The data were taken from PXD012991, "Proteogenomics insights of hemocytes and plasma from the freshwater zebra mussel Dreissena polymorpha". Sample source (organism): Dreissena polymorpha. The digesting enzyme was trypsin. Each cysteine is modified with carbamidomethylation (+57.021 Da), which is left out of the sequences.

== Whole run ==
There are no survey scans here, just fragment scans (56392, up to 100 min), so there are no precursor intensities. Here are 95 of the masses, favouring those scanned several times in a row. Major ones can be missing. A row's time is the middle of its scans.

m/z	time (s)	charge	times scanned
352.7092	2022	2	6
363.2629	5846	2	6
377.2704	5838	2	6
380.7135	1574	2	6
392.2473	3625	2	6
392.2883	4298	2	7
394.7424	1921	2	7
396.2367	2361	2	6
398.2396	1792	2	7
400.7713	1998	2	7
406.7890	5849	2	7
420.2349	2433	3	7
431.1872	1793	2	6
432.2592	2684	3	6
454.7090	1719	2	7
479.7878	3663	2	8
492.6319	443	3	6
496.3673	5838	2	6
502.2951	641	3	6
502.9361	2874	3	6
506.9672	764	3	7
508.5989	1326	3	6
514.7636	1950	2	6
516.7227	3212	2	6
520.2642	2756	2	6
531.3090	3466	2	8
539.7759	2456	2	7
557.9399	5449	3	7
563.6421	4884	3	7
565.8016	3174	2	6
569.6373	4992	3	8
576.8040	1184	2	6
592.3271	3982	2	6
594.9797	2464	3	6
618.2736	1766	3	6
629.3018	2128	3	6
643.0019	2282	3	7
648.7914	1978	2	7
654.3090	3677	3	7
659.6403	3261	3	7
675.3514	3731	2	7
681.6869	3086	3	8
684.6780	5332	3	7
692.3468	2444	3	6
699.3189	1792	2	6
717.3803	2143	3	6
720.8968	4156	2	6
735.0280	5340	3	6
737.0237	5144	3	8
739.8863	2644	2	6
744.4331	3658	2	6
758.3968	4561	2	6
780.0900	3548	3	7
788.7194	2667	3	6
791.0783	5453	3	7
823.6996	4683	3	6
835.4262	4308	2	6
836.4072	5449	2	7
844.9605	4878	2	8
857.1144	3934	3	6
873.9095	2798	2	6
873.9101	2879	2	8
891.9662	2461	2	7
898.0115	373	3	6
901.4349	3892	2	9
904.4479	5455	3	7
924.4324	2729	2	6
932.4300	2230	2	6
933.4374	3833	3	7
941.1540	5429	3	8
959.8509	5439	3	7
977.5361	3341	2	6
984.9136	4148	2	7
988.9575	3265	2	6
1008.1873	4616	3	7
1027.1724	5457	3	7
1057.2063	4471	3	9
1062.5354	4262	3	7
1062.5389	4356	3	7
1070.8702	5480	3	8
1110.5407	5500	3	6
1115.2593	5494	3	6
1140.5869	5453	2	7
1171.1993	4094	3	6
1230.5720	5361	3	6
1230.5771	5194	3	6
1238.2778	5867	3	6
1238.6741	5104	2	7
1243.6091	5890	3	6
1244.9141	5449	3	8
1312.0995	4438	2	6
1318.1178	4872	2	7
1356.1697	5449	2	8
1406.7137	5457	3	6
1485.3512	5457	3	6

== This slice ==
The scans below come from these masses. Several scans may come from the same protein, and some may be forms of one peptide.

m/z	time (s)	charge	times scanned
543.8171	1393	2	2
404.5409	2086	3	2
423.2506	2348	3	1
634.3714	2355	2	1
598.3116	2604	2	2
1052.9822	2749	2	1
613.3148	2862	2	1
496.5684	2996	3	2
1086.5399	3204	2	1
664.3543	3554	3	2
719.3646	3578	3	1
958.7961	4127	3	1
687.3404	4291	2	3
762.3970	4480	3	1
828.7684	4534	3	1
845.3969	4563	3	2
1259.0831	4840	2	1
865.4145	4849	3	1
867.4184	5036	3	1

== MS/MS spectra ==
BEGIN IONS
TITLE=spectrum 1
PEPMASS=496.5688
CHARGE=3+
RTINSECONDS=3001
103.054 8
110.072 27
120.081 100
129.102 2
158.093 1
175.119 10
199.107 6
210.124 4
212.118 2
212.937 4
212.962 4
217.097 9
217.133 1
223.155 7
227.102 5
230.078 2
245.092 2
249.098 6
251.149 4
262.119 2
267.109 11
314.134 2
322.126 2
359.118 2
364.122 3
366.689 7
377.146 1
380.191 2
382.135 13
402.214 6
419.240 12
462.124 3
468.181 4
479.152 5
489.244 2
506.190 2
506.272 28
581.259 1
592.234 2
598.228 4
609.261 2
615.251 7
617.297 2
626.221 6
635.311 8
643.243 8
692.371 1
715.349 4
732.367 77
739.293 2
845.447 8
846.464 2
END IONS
Annotation:
m/z 110.072: immonium H
m/z 120.081: immonium F
m/z 158.093: y1-NH3
m/z 175.119: y1
m/z 199.107: int(PE-CO)
m/z 210.124: y3(2+)
m/z 223.155: int(HI-CO)
m/z 227.102: int(PE)
m/z 230.078: int(ND)
m/z 245.092: b2-NH3
m/z 249.098: int(EH-H2O)
m/z 251.149: int(HI)
m/z 262.119: b2
m/z 267.109: int(EH)
m/z 314.134: int(PES)
m/z 322.126: b5(2+)
m/z 359.118: int(NDE)
m/z 364.122: int(DEH-H2O)
m/z 366.689: y6(2+)
m/z 377.146: b3
m/z 380.191: int(EHI)
m/z 382.135: int(DEH)
m/z 402.214: y3-NH3
m/z 419.240: y3
m/z 489.244: y4-NH3
m/z 506.190: b4
m/z 506.272: y4
m/z 615.251: a5
m/z 617.297: y5-H2O
m/z 626.221: b5-NH3
m/z 635.311: y5
m/z 643.243: b5
m/z 715.349: y6-NH3
m/z 732.367: y6
m/z 845.447: y7
Peptide call: FNDEHIPESPFR
Confidence in the match: 0.99
Protein: Uncharacterized protein (DPMN_118122, A0A9D4JN80)

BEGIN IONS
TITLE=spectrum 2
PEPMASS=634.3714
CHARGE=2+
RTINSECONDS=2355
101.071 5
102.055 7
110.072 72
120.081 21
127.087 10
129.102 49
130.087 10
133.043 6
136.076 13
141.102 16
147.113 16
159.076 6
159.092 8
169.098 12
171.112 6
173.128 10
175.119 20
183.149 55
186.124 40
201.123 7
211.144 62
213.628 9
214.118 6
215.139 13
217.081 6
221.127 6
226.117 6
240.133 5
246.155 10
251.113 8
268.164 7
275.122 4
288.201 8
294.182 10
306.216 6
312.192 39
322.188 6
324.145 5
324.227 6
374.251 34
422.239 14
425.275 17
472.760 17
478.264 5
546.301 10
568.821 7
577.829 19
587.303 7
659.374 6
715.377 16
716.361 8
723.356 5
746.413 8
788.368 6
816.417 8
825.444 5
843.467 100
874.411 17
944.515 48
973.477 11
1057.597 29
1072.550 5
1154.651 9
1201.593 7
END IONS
Annotation:
m/z 129.102: y1-H2O
m/z 130.087: y1-NH3
m/z 147.113: y1
m/z 171.112: int(IG)
m/z 173.128: int(SI-CO)
m/z 183.149: a2
m/z 201.123: int(SI)
m/z 211.144: b2
m/z 215.139: int(IT)
m/z 294.182: int(PIT-H2O)
m/z 306.216: b3-H2O
m/z 312.192: int(PIT)
m/z 324.227: b3
m/z 374.251: y3
m/z 422.239: y8(2+)
m/z 425.275: b4
m/z 472.760: y9(2+)
m/z 546.301: y5
m/z 568.821: y11-H2O(2+)
m/z 577.829: y11(2+)
m/z 746.413: y7
m/z 843.467: y8
m/z 944.515: y9
m/z 1057.597: y10
m/z 1154.651: y11
Peptide call: IPITPSIGDARK
Confidence in the match: 0.99
Protein: Uncharacterized protein (DPMN_118122, A0A9D4JN80)
Looks chimeric with: NVEGGKIEVVSAEQHFR, 3+, precursor 633.66. Ions: y1 175.119, b2 214.118, y2 322.188, y4 587.303, y7 874.411, y8 973.477, y9 1072.550, y10 1201.593

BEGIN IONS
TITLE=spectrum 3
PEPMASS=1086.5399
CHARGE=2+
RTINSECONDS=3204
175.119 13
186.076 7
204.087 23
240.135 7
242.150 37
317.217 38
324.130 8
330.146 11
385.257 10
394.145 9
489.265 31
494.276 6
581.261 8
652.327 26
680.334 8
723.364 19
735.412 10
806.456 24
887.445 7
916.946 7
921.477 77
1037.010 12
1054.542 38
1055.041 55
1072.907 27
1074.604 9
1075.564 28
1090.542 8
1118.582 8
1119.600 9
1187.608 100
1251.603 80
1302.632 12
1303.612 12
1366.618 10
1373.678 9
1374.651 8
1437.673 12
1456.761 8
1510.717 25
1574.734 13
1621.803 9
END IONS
Annotation:
m/z 242.150: b2
m/z 317.217: y3
m/z 324.130: int(HAD)
m/z 489.265: y5
m/z 652.327: y6
m/z 723.364: y7
m/z 735.412: b7
m/z 806.456: b8
m/z 921.477: b9
m/z 1054.542: parent-CH4SO(2+)
m/z 1055.041: parent-CH4SO(2+) 13C
m/z 1075.564: b11
m/z 1187.608: y12-CH4SO
m/z 1251.603: y12
m/z 1302.632: y13-CH4SO
m/z 1366.618: y13
m/z 1437.673: y14
m/z 1456.761: b15-CH4SO
m/z 1510.717: y15-CH4SO
m/z 1574.734: y15
Peptide call: IQVGTVHADPGM[Oxidation]VQAYGDGLK
Confidence in the match: 0.99
Protein: Uncharacterized protein (DPMN_118122, A0A9D4JN80)

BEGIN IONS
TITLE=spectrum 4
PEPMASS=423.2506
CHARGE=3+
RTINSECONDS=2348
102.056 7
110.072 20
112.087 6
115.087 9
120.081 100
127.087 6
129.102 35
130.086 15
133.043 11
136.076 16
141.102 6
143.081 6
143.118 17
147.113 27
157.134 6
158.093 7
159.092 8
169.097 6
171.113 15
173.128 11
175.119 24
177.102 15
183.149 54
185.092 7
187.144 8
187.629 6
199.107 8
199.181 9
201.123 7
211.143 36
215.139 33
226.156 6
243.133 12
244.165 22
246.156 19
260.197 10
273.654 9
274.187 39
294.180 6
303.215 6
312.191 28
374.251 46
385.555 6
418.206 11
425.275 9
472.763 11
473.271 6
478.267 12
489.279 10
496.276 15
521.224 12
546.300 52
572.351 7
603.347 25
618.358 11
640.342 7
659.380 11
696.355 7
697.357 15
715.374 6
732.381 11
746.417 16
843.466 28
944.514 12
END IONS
Same neutral mass as scan 2, in a different charge state and at about the same time. Shared peaks include scan 2's b4, y1, y3, y5, y7, y8, y9 and y9(2+).
Annotation:
m/z 112.087: immonium R-NH3
m/z 129.102: y1-H2O
m/z 130.086: y1-NH3
m/z 147.113: y1
m/z 183.149: a2
m/z 187.629: y3(2+)
m/z 211.143: b2
m/z 273.654: y5(2+)
m/z 294.180: int(PIT-H2O)
m/z 303.215: y2
m/z 312.191: int(PIT)
m/z 374.251: y3
m/z 385.555: y11(3+)
m/z 425.275: b4
m/z 472.763: y9(2+)
m/z 489.279: y4
m/z 496.276: int(PITPS)
m/z 546.300: y5
m/z 659.380: y6
m/z 746.417: y7
m/z 843.466: y8
m/z 944.514: y9
Peptide call: IPITPSIGDARK
Confidence in the match: 0.99
Protein: Uncharacterized protein (DPMN_118122, A0A9D4JN80)

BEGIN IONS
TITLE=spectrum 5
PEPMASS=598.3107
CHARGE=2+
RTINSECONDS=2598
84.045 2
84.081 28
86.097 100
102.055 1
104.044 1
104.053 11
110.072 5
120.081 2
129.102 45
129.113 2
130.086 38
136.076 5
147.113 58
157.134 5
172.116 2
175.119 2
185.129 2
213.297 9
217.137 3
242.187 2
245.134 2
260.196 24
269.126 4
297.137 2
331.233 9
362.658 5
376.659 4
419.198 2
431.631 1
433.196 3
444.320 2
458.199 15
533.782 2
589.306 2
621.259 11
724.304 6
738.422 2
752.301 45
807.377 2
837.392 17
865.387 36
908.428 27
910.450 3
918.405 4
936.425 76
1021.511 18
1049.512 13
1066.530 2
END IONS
Annotation:
m/z 84.045: immonium E-H2O
m/z 84.081: immonium K-NH3
m/z 86.097: immonium L/I
m/z 102.055: a1
m/z 104.053: immonium M
m/z 129.102: y1-H2O
m/z 129.113: immonium R
m/z 130.086: y1-NH3
m/z 136.076: immonium Y
m/z 147.113: y1
m/z 157.134: int(LA-CO)
m/z 185.129: int(LA)
m/z 217.137: int(ML-CO)
m/z 242.187: y2-H2O
m/z 245.134: int(ML)
m/z 260.196: y2
m/z 269.126: b2-NH3
m/z 331.233: y3
m/z 376.659: b6(2+)
m/z 433.196: b7(2+)
m/z 444.320: y4
m/z 458.199: b4
m/z 589.306: parent-H2O(2+)
m/z 621.259: b5
m/z 724.304: a6
m/z 738.422: y6
m/z 752.301: b6
m/z 837.392: a7
m/z 865.387: b7
m/z 908.428: a8
m/z 918.405: b8-H2O
m/z 936.425: b8
m/z 1021.511: a9
m/z 1049.512: b9
Peptide call: ERGDYMLAIK
Confidence in the match: 0.99
Protein: Uncharacterized protein (DPMN_118122, A0A9D4JN80)

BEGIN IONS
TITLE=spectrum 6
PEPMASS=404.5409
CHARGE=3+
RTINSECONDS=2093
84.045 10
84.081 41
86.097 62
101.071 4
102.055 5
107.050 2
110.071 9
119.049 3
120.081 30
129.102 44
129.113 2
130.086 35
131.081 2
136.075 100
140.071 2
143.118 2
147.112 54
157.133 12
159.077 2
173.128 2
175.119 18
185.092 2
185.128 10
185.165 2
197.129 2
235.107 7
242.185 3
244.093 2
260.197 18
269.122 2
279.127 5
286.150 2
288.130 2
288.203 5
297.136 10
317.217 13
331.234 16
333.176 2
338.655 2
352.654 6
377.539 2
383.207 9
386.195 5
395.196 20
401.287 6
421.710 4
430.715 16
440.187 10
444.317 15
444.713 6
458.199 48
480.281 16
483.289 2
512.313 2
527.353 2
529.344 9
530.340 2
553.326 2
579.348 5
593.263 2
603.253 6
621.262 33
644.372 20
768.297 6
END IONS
Compared with scan 5, the neutral mass is about 15.99 Da heavier. The peaks in common include that scan's b4, b5, y1, y2, y3 and y4. Shifted by that mass: scan 5's b6 to 768.297.
Annotation:
m/z 84.045: immonium E-H2O
m/z 84.081: immonium K-NH3
m/z 86.097: immonium L/I
m/z 102.055: a1
m/z 129.102: y1-H2O
m/z 129.113: immonium R
m/z 130.086: y1-NH3
m/z 136.075: immonium Y
m/z 147.112: y1
m/z 157.133: int(LA-CO)
m/z 185.128: int(LA)
m/z 242.185: y2-H2O
m/z 260.197: y2
m/z 269.122: b2-NH3
m/z 286.150: b2
m/z 331.234: y3
m/z 383.207: parent-CH4SO(3+)
m/z 440.187: b4-H2O
m/z 444.317: y4
m/z 458.199: b4
m/z 527.353: y5-CH4SO
m/z 593.263: a5
m/z 603.253: b5-H2O
m/z 621.262: b5
m/z 768.297: b6
Peptide call: ERGDYM[Oxidation]LAIK
Confidence in the match: 0.99
Protein: Uncharacterized protein (DPMN_118122, A0A9D4JN80)

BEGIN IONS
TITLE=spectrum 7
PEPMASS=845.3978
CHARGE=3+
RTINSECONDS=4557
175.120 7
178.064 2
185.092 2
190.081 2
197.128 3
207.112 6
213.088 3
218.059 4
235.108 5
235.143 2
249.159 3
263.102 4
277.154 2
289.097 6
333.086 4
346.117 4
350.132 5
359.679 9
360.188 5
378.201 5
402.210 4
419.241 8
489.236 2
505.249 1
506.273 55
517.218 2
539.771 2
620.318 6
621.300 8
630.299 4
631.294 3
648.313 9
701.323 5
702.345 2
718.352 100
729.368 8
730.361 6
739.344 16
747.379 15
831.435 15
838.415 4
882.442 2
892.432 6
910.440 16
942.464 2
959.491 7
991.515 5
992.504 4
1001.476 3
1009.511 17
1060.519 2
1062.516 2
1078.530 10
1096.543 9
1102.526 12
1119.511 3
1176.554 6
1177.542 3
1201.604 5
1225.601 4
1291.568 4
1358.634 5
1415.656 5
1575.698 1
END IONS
Annotation:
m/z 175.120: y1
m/z 185.092: int(SP)
m/z 207.112: int(SF-CO)
m/z 213.088: int(PD)
m/z 218.059: int(GC)
m/z 235.108: int(SF)
m/z 263.102: int(FD)
m/z 289.097: int(CQ)
m/z 333.086: int(DGC)
m/z 346.117: int(GCQ)
m/z 350.132: int(SFD)
m/z 359.679: y6(2+)
m/z 402.210: y3-NH3
m/z 419.241: y3
m/z 505.249: b9(2+)
m/z 506.273: y4
m/z 517.218: b5-H2O
m/z 539.771: b10-H2O(2+)
m/z 620.318: a6
m/z 621.300: y5
m/z 630.299: b6-H2O
m/z 631.294: b6-NH3
m/z 648.313: b6
m/z 701.323: y6-NH3
m/z 718.352: y6
m/z 729.368: b7-H2O
m/z 730.361: b7-NH3
m/z 747.379: b7
m/z 831.435: y7
m/z 882.442: a8
m/z 892.432: b8-H2O
m/z 910.440: b8
m/z 942.464: y8-NH3
m/z 959.491: y8
m/z 991.515: b9-H2O
m/z 1009.511: b9
m/z 1078.530: b10-H2O
m/z 1096.543: b10
m/z 1119.511: y9
m/z 1176.554: y10
m/z 1225.601: b11-H2O
m/z 1291.568: y11
m/z 1358.634: b12
m/z 1415.656: b13
m/z 1575.698: b14
Peptide call: ENGPHLVYVSFDGCQIPDSPFR
Confidence in the match: 0.99
Protein: Uncharacterized protein (DPMN_118122, A0A9D4JN80)

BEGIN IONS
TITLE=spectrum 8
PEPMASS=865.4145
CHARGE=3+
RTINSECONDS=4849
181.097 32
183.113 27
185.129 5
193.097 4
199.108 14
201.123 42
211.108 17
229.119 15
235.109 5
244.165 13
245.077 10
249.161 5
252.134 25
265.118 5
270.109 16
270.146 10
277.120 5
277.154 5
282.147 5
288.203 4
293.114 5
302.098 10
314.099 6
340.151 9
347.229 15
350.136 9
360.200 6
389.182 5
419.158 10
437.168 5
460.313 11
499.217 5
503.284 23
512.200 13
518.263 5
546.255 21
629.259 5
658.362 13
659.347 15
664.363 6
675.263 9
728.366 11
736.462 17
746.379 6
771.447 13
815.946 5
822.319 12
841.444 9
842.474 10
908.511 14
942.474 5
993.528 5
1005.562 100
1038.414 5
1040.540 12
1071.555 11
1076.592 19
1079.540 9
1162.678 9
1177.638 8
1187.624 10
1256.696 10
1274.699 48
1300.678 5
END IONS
Annotation:
m/z 181.097: int(TP-H2O)
m/z 199.108: int(TP)
m/z 201.123: a2
m/z 211.108: b2-H2O
m/z 229.119: b2
m/z 235.109: int(FS)
m/z 245.077: int(ED)
m/z 249.161: int(YL-CO)
m/z 252.134: int(PTA-H2O)
m/z 265.118: int(YT)
m/z 270.109: int(PGD)
m/z 270.146: int(PTA)
m/z 277.120: int(EF)
m/z 277.154: int(YL)
m/z 293.114: int(YE)
m/z 302.098: int(EDG)
m/z 340.151: b3-H2O
m/z 347.229: y3
m/z 350.136: int(GYE)
m/z 460.313: y4
m/z 499.217: int(FSYT)
m/z 503.284: y9(2+)
m/z 512.200: b5-H2O
m/z 546.255: int(PGDYL)
m/z 675.263: b6-H2O
m/z 736.462: y6
m/z 822.319: b7
m/z 908.511: y8
m/z 942.474: y17-H2O(2+)
m/z 1005.562: y9
m/z 1038.414: b9-H2O
m/z 1076.592: y10
m/z 1177.638: y11
m/z 1256.696: y12-H2O
m/z 1274.699: y12
Peptide call: EVEDGYEFSYTPTAPGDYLISIK
Confidence in the match: 0.90
Protein: Uncharacterized protein (DPMN_118122, A0A9D4JN80)

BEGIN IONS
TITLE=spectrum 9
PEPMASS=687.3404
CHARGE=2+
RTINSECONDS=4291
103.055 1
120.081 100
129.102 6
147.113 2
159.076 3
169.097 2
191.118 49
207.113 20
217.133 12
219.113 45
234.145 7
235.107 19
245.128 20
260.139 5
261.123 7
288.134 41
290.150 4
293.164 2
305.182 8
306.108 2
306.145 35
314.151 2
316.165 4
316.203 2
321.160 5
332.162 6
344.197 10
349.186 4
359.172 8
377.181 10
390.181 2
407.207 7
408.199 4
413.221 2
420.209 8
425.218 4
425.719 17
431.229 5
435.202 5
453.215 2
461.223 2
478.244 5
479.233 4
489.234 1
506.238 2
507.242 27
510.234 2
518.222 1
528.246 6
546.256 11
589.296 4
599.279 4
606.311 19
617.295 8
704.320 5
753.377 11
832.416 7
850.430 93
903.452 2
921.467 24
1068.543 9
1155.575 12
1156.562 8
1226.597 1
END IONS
Annotation:
m/z 120.081: immonium F
m/z 129.102: y1-H2O
m/z 147.113: y1
m/z 159.076: int(AS)
m/z 169.097: int(AP)
m/z 191.118: a2
m/z 207.113: int(SF-CO)
m/z 217.133: int(PF-CO)
m/z 219.113: b2
m/z 234.145: y2
m/z 235.107: int(SF)
m/z 245.128: int(PF)
m/z 288.134: b3-H2O
m/z 305.182: y3
m/z 306.145: b3
m/z 316.165: int(FAP)
m/z 344.197: int(PFV)
m/z 377.181: int(ASFA)
m/z 420.209: y4
m/z 425.218: a4
m/z 425.719: y8(2+)
m/z 431.229: int(PFVS)
m/z 435.202: b4-H2O
m/z 453.215: b4
m/z 489.234: y5-H2O
m/z 506.238: b5-H2O
m/z 507.242: y5
m/z 546.256: int(PFVSD)
m/z 606.311: y6
m/z 617.295: int(PFVSDA)
m/z 753.377: y7
m/z 832.416: y8-H2O
m/z 850.430: y8
m/z 903.452: y9-H2O
m/z 921.467: y9
m/z 1068.543: y10
m/z 1155.575: y11
m/z 1226.597: y12
Peptide call: FASFAPFVSDASK
Confidence in the match: 0.99
Protein: Uncharacterized protein (DPMN_118122, A0A9D4JN80)

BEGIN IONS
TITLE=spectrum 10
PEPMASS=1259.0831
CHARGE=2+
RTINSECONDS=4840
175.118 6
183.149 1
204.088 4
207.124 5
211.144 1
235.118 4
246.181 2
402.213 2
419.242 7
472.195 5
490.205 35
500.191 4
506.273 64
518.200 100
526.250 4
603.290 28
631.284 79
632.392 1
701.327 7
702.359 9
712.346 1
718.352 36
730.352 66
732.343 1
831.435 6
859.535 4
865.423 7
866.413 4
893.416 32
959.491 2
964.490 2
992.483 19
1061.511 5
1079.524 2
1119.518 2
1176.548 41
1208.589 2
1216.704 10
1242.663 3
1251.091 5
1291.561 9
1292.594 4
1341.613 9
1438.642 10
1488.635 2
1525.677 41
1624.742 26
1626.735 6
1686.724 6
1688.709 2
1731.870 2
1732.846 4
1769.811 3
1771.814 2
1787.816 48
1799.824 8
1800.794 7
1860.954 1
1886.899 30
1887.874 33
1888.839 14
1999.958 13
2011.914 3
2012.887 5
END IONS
Relative to scan 7, this peptide measures about 17.02 Da lighter. Recurring here: scan 7's y1, y3, y4, y6, y7, y8, y9 and y10. Moved by the same mass: scan 7's b6 to 631.284, b7 to 730.352, b8 to 893.416, b9 to 992.483, b10 to 1079.524.
Annotation:
m/z 175.118: y1
m/z 183.149: int(IP-CO)
m/z 207.124: int(PH-CO)
m/z 211.144: int(IP)
m/z 235.118: int(PH)
m/z 402.213: y3-NH3
m/z 419.242: y3
m/z 490.205: a5
m/z 500.191: b5-H2O
m/z 506.273: y4
m/z 518.200: b5
m/z 603.290: y5-H2O
m/z 631.284: b6
m/z 701.327: y6-NH3
m/z 702.359: a7
m/z 712.346: b7-H2O
m/z 718.352: y6
m/z 730.352: b7
m/z 831.435: y7
m/z 865.423: a8
m/z 893.416: b8
m/z 959.491: y8
m/z 964.490: a9
m/z 992.483: b9
m/z 1061.511: b10-H2O
m/z 1079.524: b10
m/z 1119.518: y9
m/z 1176.548: y10
m/z 1341.613: b12
m/z 1438.642: y12
m/z 1525.677: y13
m/z 1624.742: y14
m/z 1686.724: b15
m/z 1769.811: y15-H2O
m/z 1787.816: y15
m/z 1999.958: y17
Peptide call: EN[Ammonia-loss]GPHLVYVSFDGCQIPDSPFR
Confidence in the match: 0.70
Protein: Uncharacterized protein (DPMN_118122, A0A9D4JN80), if the peptide is right

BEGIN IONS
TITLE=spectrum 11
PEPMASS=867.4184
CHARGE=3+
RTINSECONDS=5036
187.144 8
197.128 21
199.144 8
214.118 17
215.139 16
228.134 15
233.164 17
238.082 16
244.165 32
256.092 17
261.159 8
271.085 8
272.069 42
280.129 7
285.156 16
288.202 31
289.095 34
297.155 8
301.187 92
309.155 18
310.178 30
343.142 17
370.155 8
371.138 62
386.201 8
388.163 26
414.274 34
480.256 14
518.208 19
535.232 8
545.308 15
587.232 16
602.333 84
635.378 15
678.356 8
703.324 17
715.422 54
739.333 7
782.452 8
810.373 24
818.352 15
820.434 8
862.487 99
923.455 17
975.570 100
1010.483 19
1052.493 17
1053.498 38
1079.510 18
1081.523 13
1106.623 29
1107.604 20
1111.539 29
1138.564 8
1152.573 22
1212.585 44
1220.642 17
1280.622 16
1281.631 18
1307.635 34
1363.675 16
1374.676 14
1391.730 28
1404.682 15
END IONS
Annotation:
m/z 233.164: int(LF-CO)
m/z 244.165: y2
m/z 261.159: int(LF)
m/z 271.085: b2-H2O
m/z 272.069: b2-NH3
m/z 289.095: b2
m/z 301.187: y3
m/z 370.155: b3-H2O
m/z 371.138: b3-NH3
m/z 388.163: b3
m/z 414.274: y4
m/z 518.208: b4-NH3
m/z 535.232: b4
m/z 545.308: y5
m/z 602.333: y6
m/z 703.324: b6-H2O
m/z 715.422: y7
m/z 818.352: b7-H2O
m/z 862.487: y8
m/z 975.570: y9
m/z 1106.623: y10
m/z 1220.642: y11
m/z 1374.676: y13-NH3
m/z 1391.730: y13
Peptide call: QCVFSVDTSNAGNNMLFIGMIGPK
Confidence in the match: 0.99
Protein: Uncharacterized protein (DPMN_118122, A0A9D4JN80)

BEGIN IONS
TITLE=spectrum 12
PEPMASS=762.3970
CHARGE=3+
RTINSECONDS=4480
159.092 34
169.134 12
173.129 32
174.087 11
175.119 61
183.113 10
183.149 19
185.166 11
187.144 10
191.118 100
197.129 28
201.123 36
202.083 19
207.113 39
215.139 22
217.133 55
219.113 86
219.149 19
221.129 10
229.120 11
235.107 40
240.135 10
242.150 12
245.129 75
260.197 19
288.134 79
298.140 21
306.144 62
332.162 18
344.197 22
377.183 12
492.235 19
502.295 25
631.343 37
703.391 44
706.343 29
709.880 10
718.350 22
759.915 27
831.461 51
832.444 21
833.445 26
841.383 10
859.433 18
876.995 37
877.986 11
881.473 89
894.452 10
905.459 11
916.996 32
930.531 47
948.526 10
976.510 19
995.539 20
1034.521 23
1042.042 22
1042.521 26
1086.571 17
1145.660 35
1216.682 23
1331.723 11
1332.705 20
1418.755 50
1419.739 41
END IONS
Compared with scan 9, the neutral mass is about 911.50 Da heavier. Shared peaks include scan 9's b2 and b3. Shifted by that mass, divided by the ion's charge: scan 9's y2 to 1145.660 (y11 here), y3 to 1216.682 (y12 here), y4 to 1331.723 (y13 here), y5 to 1418.755 (y14 here), y8(2+) to 881.473 (y17(2+) here).
Annotation:
m/z 173.129: int(VT-CO)
m/z 183.113: int(VT-H2O)
m/z 191.118: a2
m/z 201.123: int(VT)
m/z 207.113: int(SF-CO)
m/z 217.133: int(PF-CO)
m/z 219.113: b2
m/z 229.120: int(VE)
m/z 235.107: int(SF)
m/z 245.129: int(PF)
m/z 260.197: y2
m/z 288.134: b3-H2O
m/z 306.144: b3
m/z 344.197: int(PFV)
m/z 377.183: int(ASFA)
m/z 502.295: y5
m/z 631.343: y6
m/z 709.880: y14(2+)
m/z 831.461: y8
m/z 881.473: y17(2+)
m/z 916.996: y18(2+)
m/z 930.531: y9
m/z 1145.660: y11
m/z 1216.682: y12
m/z 1331.723: y13
m/z 1418.755: y14
Peptide call: FASFAPFVSDASKVTVEGNALK
Confidence in the match: 0.99
Protein: Uncharacterized protein (DPMN_118122, A0A9D4JN80)

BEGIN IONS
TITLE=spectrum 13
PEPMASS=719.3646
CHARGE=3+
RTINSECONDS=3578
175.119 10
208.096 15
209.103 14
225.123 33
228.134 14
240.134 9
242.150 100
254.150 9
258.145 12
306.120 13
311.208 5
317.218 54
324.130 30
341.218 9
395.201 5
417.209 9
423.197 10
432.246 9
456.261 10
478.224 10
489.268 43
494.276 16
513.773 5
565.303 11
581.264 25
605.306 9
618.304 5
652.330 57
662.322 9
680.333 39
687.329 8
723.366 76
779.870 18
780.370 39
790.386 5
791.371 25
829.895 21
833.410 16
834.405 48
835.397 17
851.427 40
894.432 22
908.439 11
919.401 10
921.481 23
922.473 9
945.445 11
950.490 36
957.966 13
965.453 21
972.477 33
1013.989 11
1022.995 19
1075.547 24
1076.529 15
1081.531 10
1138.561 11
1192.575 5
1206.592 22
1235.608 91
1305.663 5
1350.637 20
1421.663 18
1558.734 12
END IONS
Against scan 3, this peptide measures about 15.99 Da lighter. Recurring here: scan 3's b2, b9, b11, y3, y5, y6 and y7. Moved by the same mass: scan 3's y12 to 1235.608, y13 to 1350.637, y14 to 1421.663, y15 to 1558.734.
Annotation:
m/z 209.103: int(HA)
m/z 225.123: b2-NH3
m/z 228.134: int(QV)
m/z 240.134: int(VGT-H2O)
m/z 242.150: b2
m/z 258.145: int(VGT)
m/z 317.218: y3
m/z 324.130: int(HAD)
m/z 341.218: b3
m/z 395.201: int(GTVH)
m/z 417.209: y8-H2O(2+)
m/z 423.197: int(VHAD)
m/z 432.246: y4
m/z 489.268: y5
m/z 618.304: y12(2+)
m/z 652.330: y6
m/z 723.366: y7
m/z 779.870: y15(2+)
m/z 833.410: y8-H2O
m/z 834.405: b16(2+)
m/z 851.427: y8
m/z 908.439: y18(2+)
m/z 921.481: b9
m/z 950.490: y9
m/z 957.966: y19(2+)
m/z 1075.547: b11
m/z 1081.531: y10
m/z 1138.561: y11
m/z 1206.592: b12
m/z 1235.608: y12
m/z 1305.663: b13
m/z 1350.637: y13
m/z 1421.663: y14
m/z 1558.734: y15
Peptide call: IQVGTVHADPGMVQAYGDGLK
Confidence in the match: 0.99
Protein: Uncharacterized protein (DPMN_118122, A0A9D4JN80)

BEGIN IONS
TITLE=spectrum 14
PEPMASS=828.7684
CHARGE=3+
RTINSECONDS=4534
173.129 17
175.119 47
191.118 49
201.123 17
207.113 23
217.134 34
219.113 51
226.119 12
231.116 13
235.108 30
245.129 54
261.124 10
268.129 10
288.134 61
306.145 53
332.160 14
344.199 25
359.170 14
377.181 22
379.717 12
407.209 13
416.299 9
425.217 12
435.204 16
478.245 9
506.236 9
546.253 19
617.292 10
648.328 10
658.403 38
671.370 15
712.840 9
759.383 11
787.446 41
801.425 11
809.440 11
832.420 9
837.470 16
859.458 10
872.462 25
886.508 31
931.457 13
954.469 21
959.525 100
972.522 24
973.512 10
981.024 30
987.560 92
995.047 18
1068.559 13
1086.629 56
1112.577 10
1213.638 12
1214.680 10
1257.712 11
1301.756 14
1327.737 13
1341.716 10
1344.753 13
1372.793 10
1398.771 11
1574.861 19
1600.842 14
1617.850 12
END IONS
Relative to scan 12, this peptide measures about 199.11 Da heavier. Shared peaks include scan 12's b2 and b3. Moved by the same mass, divided by the ion's charge: scan 12's y11 to 1344.753 (y12 here), y14 to 1617.850 (y15 here), y14(2+) to 809.440 (y15(2+) here), y17(2+) to 981.024 (y18(2+) here).
Annotation:
m/z 173.129: int(VT-CO)
m/z 175.119: y1
m/z 191.118: a2
m/z 201.123: int(VT)
m/z 207.113: int(SF-CO)
m/z 217.134: int(PF-CO)
m/z 219.113: b2
m/z 235.108: int(SF)
m/z 245.129: int(PF)
m/z 288.134: b3-H2O
m/z 306.145: b3
m/z 344.199: int(PFV)
m/z 377.181: int(ASFA)
m/z 416.299: y3
m/z 435.204: b4-H2O
m/z 506.236: b5-H2O
m/z 546.253: int(PFVSD)
m/z 617.292: int(PFVSDA)
m/z 658.403: y6
m/z 787.446: y7
m/z 809.440: y15(2+)
m/z 886.508: y8
m/z 954.469: b9
m/z 972.522: y18-NH3(2+)
m/z 981.024: y18(2+)
m/z 987.560: y9
m/z 1086.629: y10
m/z 1257.712: y11
m/z 1327.737: y12-NH3
m/z 1344.753: y12
m/z 1398.771: y13-NH3
m/z 1600.842: y15-NH3
m/z 1617.850: y15
Peptide call: FASFAPFVSDASK[Carbamyl]VTVEGNALKR
Confidence in the match: 0.85
Protein: Uncharacterized protein (DPMN_118122, A0A9D4JN80)

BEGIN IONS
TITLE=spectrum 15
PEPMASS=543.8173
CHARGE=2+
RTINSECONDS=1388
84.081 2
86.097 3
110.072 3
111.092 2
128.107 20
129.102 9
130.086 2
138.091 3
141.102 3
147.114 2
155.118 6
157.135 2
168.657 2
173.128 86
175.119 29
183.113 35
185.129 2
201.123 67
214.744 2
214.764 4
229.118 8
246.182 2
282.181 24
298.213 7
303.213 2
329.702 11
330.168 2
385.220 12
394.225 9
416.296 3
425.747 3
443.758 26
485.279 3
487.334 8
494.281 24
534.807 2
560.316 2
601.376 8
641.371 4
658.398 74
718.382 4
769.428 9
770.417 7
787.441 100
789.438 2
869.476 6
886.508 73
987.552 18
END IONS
Relative to scan 14, this peptide measures about 1397.66 Da lighter. The peaks in common include that scan's y1, y3, y6, y7, y8 and y9.
Annotation:
m/z 84.081: immonium K-NH3
m/z 86.097: immonium L/I
m/z 157.135: int(AL-CO)
m/z 173.128: a2
m/z 175.119: y1
m/z 183.113: b2-H2O
m/z 185.129: int(AL)
m/z 201.123: b2
m/z 229.118: int(VE)
m/z 282.181: b3-H2O
m/z 303.213: y2
m/z 329.702: y6(2+)
m/z 385.220: y7-H2O(2+)
m/z 394.225: y7(2+)
m/z 416.296: y3
m/z 443.758: y8(2+)
m/z 485.279: y9-H2O(2+)
m/z 487.334: y4
m/z 494.281: y9(2+)
m/z 534.807: parent-H2O(2+)
m/z 601.376: y5
m/z 641.371: y6-NH3
m/z 658.398: y6
m/z 769.428: y7-H2O
m/z 770.417: y7-NH3
m/z 787.441: y7
m/z 869.476: y8-NH3
m/z 886.508: y8
m/z 987.552: y9
Peptide call: VTVEGNALKR
Confidence in the match: 0.99
Protein: Uncharacterized protein (DPMN_118122, A0A9D4JN80)

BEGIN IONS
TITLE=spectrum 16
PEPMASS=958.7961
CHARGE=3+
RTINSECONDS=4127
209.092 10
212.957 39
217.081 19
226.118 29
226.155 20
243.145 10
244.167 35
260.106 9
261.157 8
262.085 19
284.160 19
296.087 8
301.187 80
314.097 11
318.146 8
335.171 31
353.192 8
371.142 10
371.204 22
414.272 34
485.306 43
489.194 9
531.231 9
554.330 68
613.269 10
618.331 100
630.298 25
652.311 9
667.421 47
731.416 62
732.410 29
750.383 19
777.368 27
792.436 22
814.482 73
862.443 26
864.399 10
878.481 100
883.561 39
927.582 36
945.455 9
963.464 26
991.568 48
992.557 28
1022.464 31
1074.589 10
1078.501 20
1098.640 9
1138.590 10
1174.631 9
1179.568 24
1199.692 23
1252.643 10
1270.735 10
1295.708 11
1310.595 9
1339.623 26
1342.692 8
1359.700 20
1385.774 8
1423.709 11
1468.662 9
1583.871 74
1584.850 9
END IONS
Against scan 11, the neutral mass is about 274.13 Da heavier. Recurring here: scan 11's y2, y3 and y4.
Annotation:
m/z 217.081: int(DT)
m/z 226.118: b2-NH3
m/z 226.155: y2-H2O
m/z 243.145: b2
m/z 244.167: y2
m/z 260.106: int(CV)
m/z 262.085: int(NM[Oxidation])
m/z 284.160: y3-NH3
m/z 301.187: y3
m/z 318.146: int(IGM[Oxidation])
m/z 353.192: b3-H2O
m/z 371.204: b3
m/z 414.272: y4
m/z 531.231: b4
m/z 554.330: y6-CH4SO
m/z 613.269: b5-NH3
m/z 618.331: y6
m/z 630.298: b5
m/z 731.416: y7
m/z 777.368: b6
m/z 814.482: y8-CH4SO
m/z 864.399: b7
m/z 878.481: y8
m/z 945.455: b8-H2O
m/z 963.464: b8
m/z 991.568: y9
m/z 1078.501: b9
m/z 1138.590: y10
m/z 1179.568: b10
m/z 1252.643: y11
m/z 1359.700: y13-CH4SO
m/z 1423.709: y13
Peptide call: NKQCVFSVDTSNAGNNM[Oxidation]LFIGM[Oxidation]IGPK
Confidence in the match: 0.99
Protein: Uncharacterized protein (DPMN_118122, A0A9D4JN80)

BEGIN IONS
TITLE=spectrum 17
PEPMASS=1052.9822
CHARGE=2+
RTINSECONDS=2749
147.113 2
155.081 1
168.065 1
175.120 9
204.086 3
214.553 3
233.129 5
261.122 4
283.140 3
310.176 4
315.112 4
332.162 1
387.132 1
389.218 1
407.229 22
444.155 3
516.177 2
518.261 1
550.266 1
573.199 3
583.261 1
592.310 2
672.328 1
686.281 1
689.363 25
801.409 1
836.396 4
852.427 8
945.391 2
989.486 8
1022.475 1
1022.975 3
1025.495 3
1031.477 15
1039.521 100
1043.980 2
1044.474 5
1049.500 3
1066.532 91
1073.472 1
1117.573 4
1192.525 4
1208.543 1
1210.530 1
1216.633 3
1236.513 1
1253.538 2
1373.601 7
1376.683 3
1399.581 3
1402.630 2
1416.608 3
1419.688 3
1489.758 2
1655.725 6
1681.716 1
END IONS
Annotation:
m/z 147.113: y1
m/z 155.081: b2
m/z 283.140: int(PGQ)
m/z 310.176: y2
m/z 315.112: b3
m/z 387.132: int(PCE)
m/z 389.218: y3-H2O
m/z 407.229: y3
m/z 444.155: b4
m/z 516.177: int(PCEE)
m/z 518.261: y4-NH3
m/z 573.199: b5
m/z 592.310: y5
m/z 686.281: b6
m/z 689.363: y6
m/z 852.427: y7
m/z 945.391: b8
m/z 989.486: y8
m/z 1043.980: parent-H2O(2+)
m/z 1044.474: parent-NH3(2+)
m/z 1236.513: b10-NH3
m/z 1253.538: b10
m/z 1399.581: b11-NH3
m/z 1416.608: b11
m/z 1419.688: y11
m/z 1681.716: b14-NH3
Peptide call: GPCEELCVK[Carbamyl]HYPGQPYK
Confidence in the match: 0.70
Protein: Uncharacterized protein (DPMN_118122, A0A9D4JN80), if the peptide is right

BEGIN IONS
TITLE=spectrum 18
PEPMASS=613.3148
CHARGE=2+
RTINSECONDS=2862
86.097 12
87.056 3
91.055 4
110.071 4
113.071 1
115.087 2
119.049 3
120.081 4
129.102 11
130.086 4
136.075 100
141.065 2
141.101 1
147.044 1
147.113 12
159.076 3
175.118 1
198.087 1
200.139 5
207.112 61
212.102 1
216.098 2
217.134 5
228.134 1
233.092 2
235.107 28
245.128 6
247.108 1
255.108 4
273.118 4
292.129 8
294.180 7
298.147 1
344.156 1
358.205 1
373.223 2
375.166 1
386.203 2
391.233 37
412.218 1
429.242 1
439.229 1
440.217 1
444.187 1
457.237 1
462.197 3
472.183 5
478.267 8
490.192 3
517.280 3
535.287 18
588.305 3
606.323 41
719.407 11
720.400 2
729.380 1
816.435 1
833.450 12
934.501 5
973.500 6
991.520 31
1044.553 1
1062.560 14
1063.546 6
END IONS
Annotation:
m/z 86.097: immonium L/I
m/z 87.056: immonium N
m/z 120.081: immonium F
m/z 129.102: y1-H2O
m/z 130.086: y1-NH3
m/z 136.075: immonium Y
m/z 141.065: int(GT-H2O)
m/z 147.113: y1
m/z 159.076: int(GT)
m/z 198.087: int(TN-H2O)
m/z 200.139: int(NI-CO)
m/z 207.112: a2
m/z 216.098: int(TN)
m/z 217.134: int(PF-CO)
m/z 228.134: int(NI)
m/z 235.107: b2
m/z 245.128: int(PF)
m/z 255.108: int(GTN-H2O)
m/z 273.118: int(GTN)
m/z 292.129: b3
m/z 294.180: y2
m/z 344.156: int(AGTN)
m/z 373.223: y3-H2O
m/z 375.166: b4-H2O
m/z 386.203: int(GTNI)
m/z 391.233: y3
m/z 478.267: y4
m/z 490.192: b5-NH3
m/z 517.280: y5-H2O
m/z 535.287: y5
m/z 606.323: y6
m/z 719.407: y7
m/z 833.450: y8
m/z 934.501: y9
m/z 973.500: y10-H2O
m/z 991.520: y10
m/z 1044.553: y11-H2O
m/z 1062.560: y11
Peptide call: YAGTNIAGSPFK
Confidence in the match: 0.99
Protein: Uncharacterized protein (DPMN_118122, A0A9D4JN80)

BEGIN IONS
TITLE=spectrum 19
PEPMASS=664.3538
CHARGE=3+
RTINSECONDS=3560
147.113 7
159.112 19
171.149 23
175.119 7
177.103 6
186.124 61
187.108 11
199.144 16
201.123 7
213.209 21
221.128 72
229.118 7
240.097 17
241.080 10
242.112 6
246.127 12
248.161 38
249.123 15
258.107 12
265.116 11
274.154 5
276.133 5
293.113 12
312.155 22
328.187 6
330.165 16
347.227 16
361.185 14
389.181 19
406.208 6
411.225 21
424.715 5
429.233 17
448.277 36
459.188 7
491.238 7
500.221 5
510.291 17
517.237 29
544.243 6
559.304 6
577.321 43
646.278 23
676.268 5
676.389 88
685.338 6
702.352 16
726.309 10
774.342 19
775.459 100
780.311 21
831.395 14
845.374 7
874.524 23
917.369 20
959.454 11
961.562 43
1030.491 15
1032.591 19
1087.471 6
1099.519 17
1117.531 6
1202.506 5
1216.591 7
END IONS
Annotation:
m/z 147.113: y1
m/z 159.112: int(SV-CO)
m/z 171.149: int(VV-CO)
m/z 186.124: b2
m/z 187.108: int(SV)
m/z 199.144: int(VV)
m/z 201.123: int(TV)
m/z 229.118: int(VE)
m/z 240.097: int(QE-H2O)
m/z 242.112: int(PSG)
m/z 248.161: y2
m/z 258.107: int(QE)
m/z 276.133: int(FQ)
m/z 312.155: int(VET-H2O)
m/z 328.187: int(VVE)
m/z 330.165: int(VET)
m/z 347.227: y3
m/z 389.181: int(PSGF)
m/z 429.233: int(VVET)
m/z 448.277: y4
m/z 517.237: int(PSGFQ)
m/z 559.304: y5-H2O
m/z 577.321: y5
m/z 646.278: int(PSGFQE)
m/z 676.389: y6
m/z 685.338: b7-NH3
m/z 702.352: b7
m/z 775.459: y7
m/z 831.395: b8
m/z 874.524: y8
m/z 959.454: b9
m/z 961.562: y9
m/z 1030.491: b10
m/z 1032.591: y10
m/z 1099.519: b11-H2O
m/z 1117.531: b11
m/z 1216.591: b12
Peptide call: GKPSGFQEQASVVVETVTK
Confidence in the match: 0.99
Protein: Uncharacterized protein (DPMN_118122, A0A9D4JN80)
Looks chimeric with: TFYEFTDGLHCEGGAMR, 3+, precursor 664.28. Ions: y1 175.119, b2 249.123, y5 491.238, y7 780.311, y8 917.369, y10 1087.471, y11 1202.506

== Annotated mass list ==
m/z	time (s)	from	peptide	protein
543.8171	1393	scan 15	VTVEGNALKR	Uncharacterized protein (A0A9D4JN80)
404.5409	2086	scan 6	ERGDYM[Oxidation]LAIK	Uncharacterized protein (A0A9D4JN80)
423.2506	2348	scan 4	IPITPSIGDARK	Uncharacterized protein (A0A9D4JN80)
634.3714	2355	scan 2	IPITPSIGDARK	Uncharacterized protein (A0A9D4JN80)
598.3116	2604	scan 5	ERGDYMLAIK	Uncharacterized protein (A0A9D4JN80)
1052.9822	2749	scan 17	GPCEELCVK[Carbamyl]HYPGQPYK (uncertain)	Uncharacterized protein (A0A9D4JN80), if the peptide is right
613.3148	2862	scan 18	YAGTNIAGSPFK	Uncharacterized protein (A0A9D4JN80)
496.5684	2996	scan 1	FNDEHIPESPFR	Uncharacterized protein (A0A9D4JN80)
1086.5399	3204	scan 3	IQVGTVHADPGM[Oxidation]VQAYGDGLK	Uncharacterized protein (A0A9D4JN80)
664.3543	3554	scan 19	GKPSGFQEQASVVVETVTK	Uncharacterized protein (A0A9D4JN80)
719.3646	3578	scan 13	IQVGTVHADPGMVQAYGDGLK	Uncharacterized protein (A0A9D4JN80)
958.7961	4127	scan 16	NKQCVFSVDTSNAGNNM[Oxidation]LFIGM[Oxidation]IGPK	Uncharacterized protein (A0A9D4JN80)
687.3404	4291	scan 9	FASFAPFVSDASK	Uncharacterized protein (A0A9D4JN80)
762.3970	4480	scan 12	FASFAPFVSDASKVTVEGNALK	Uncharacterized protein (A0A9D4JN80)
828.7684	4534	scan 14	FASFAPFVSDASK[Carbamyl]VTVEGNALKR	Uncharacterized protein (A0A9D4JN80)
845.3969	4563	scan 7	ENGPHLVYVSFDGCQIPDSPFR	Uncharacterized protein (A0A9D4JN80)
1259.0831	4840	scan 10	EN[Ammonia-loss]GPHLVYVSFDGCQIPDSPFR (uncertain)	Uncharacterized protein (A0A9D4JN80), if the peptide is right
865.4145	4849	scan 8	EVEDGYEFSYTPTAPGDYLISIK	Uncharacterized protein (A0A9D4JN80)
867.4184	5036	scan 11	QCVFSVDTSNAGNNMLFIGMIGPK	Uncharacterized protein (A0A9D4JN80)

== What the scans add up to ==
- Scans 1, 2, 3, 4, 5, 6, 7, 8, 9, 11, 12, 13, 14, 15, 16, 18 and 19: 14 peptides of Uncharacterized protein (DPMN_118122, A0A9D4JN80). These scans cover residues 3506-3529, 3592-3634, 3672-3706, 3713-3731, 3738-3760, 3764-3789 and 3813-3822 of its 3838 residues. Scans 10 and 17 may belong here too.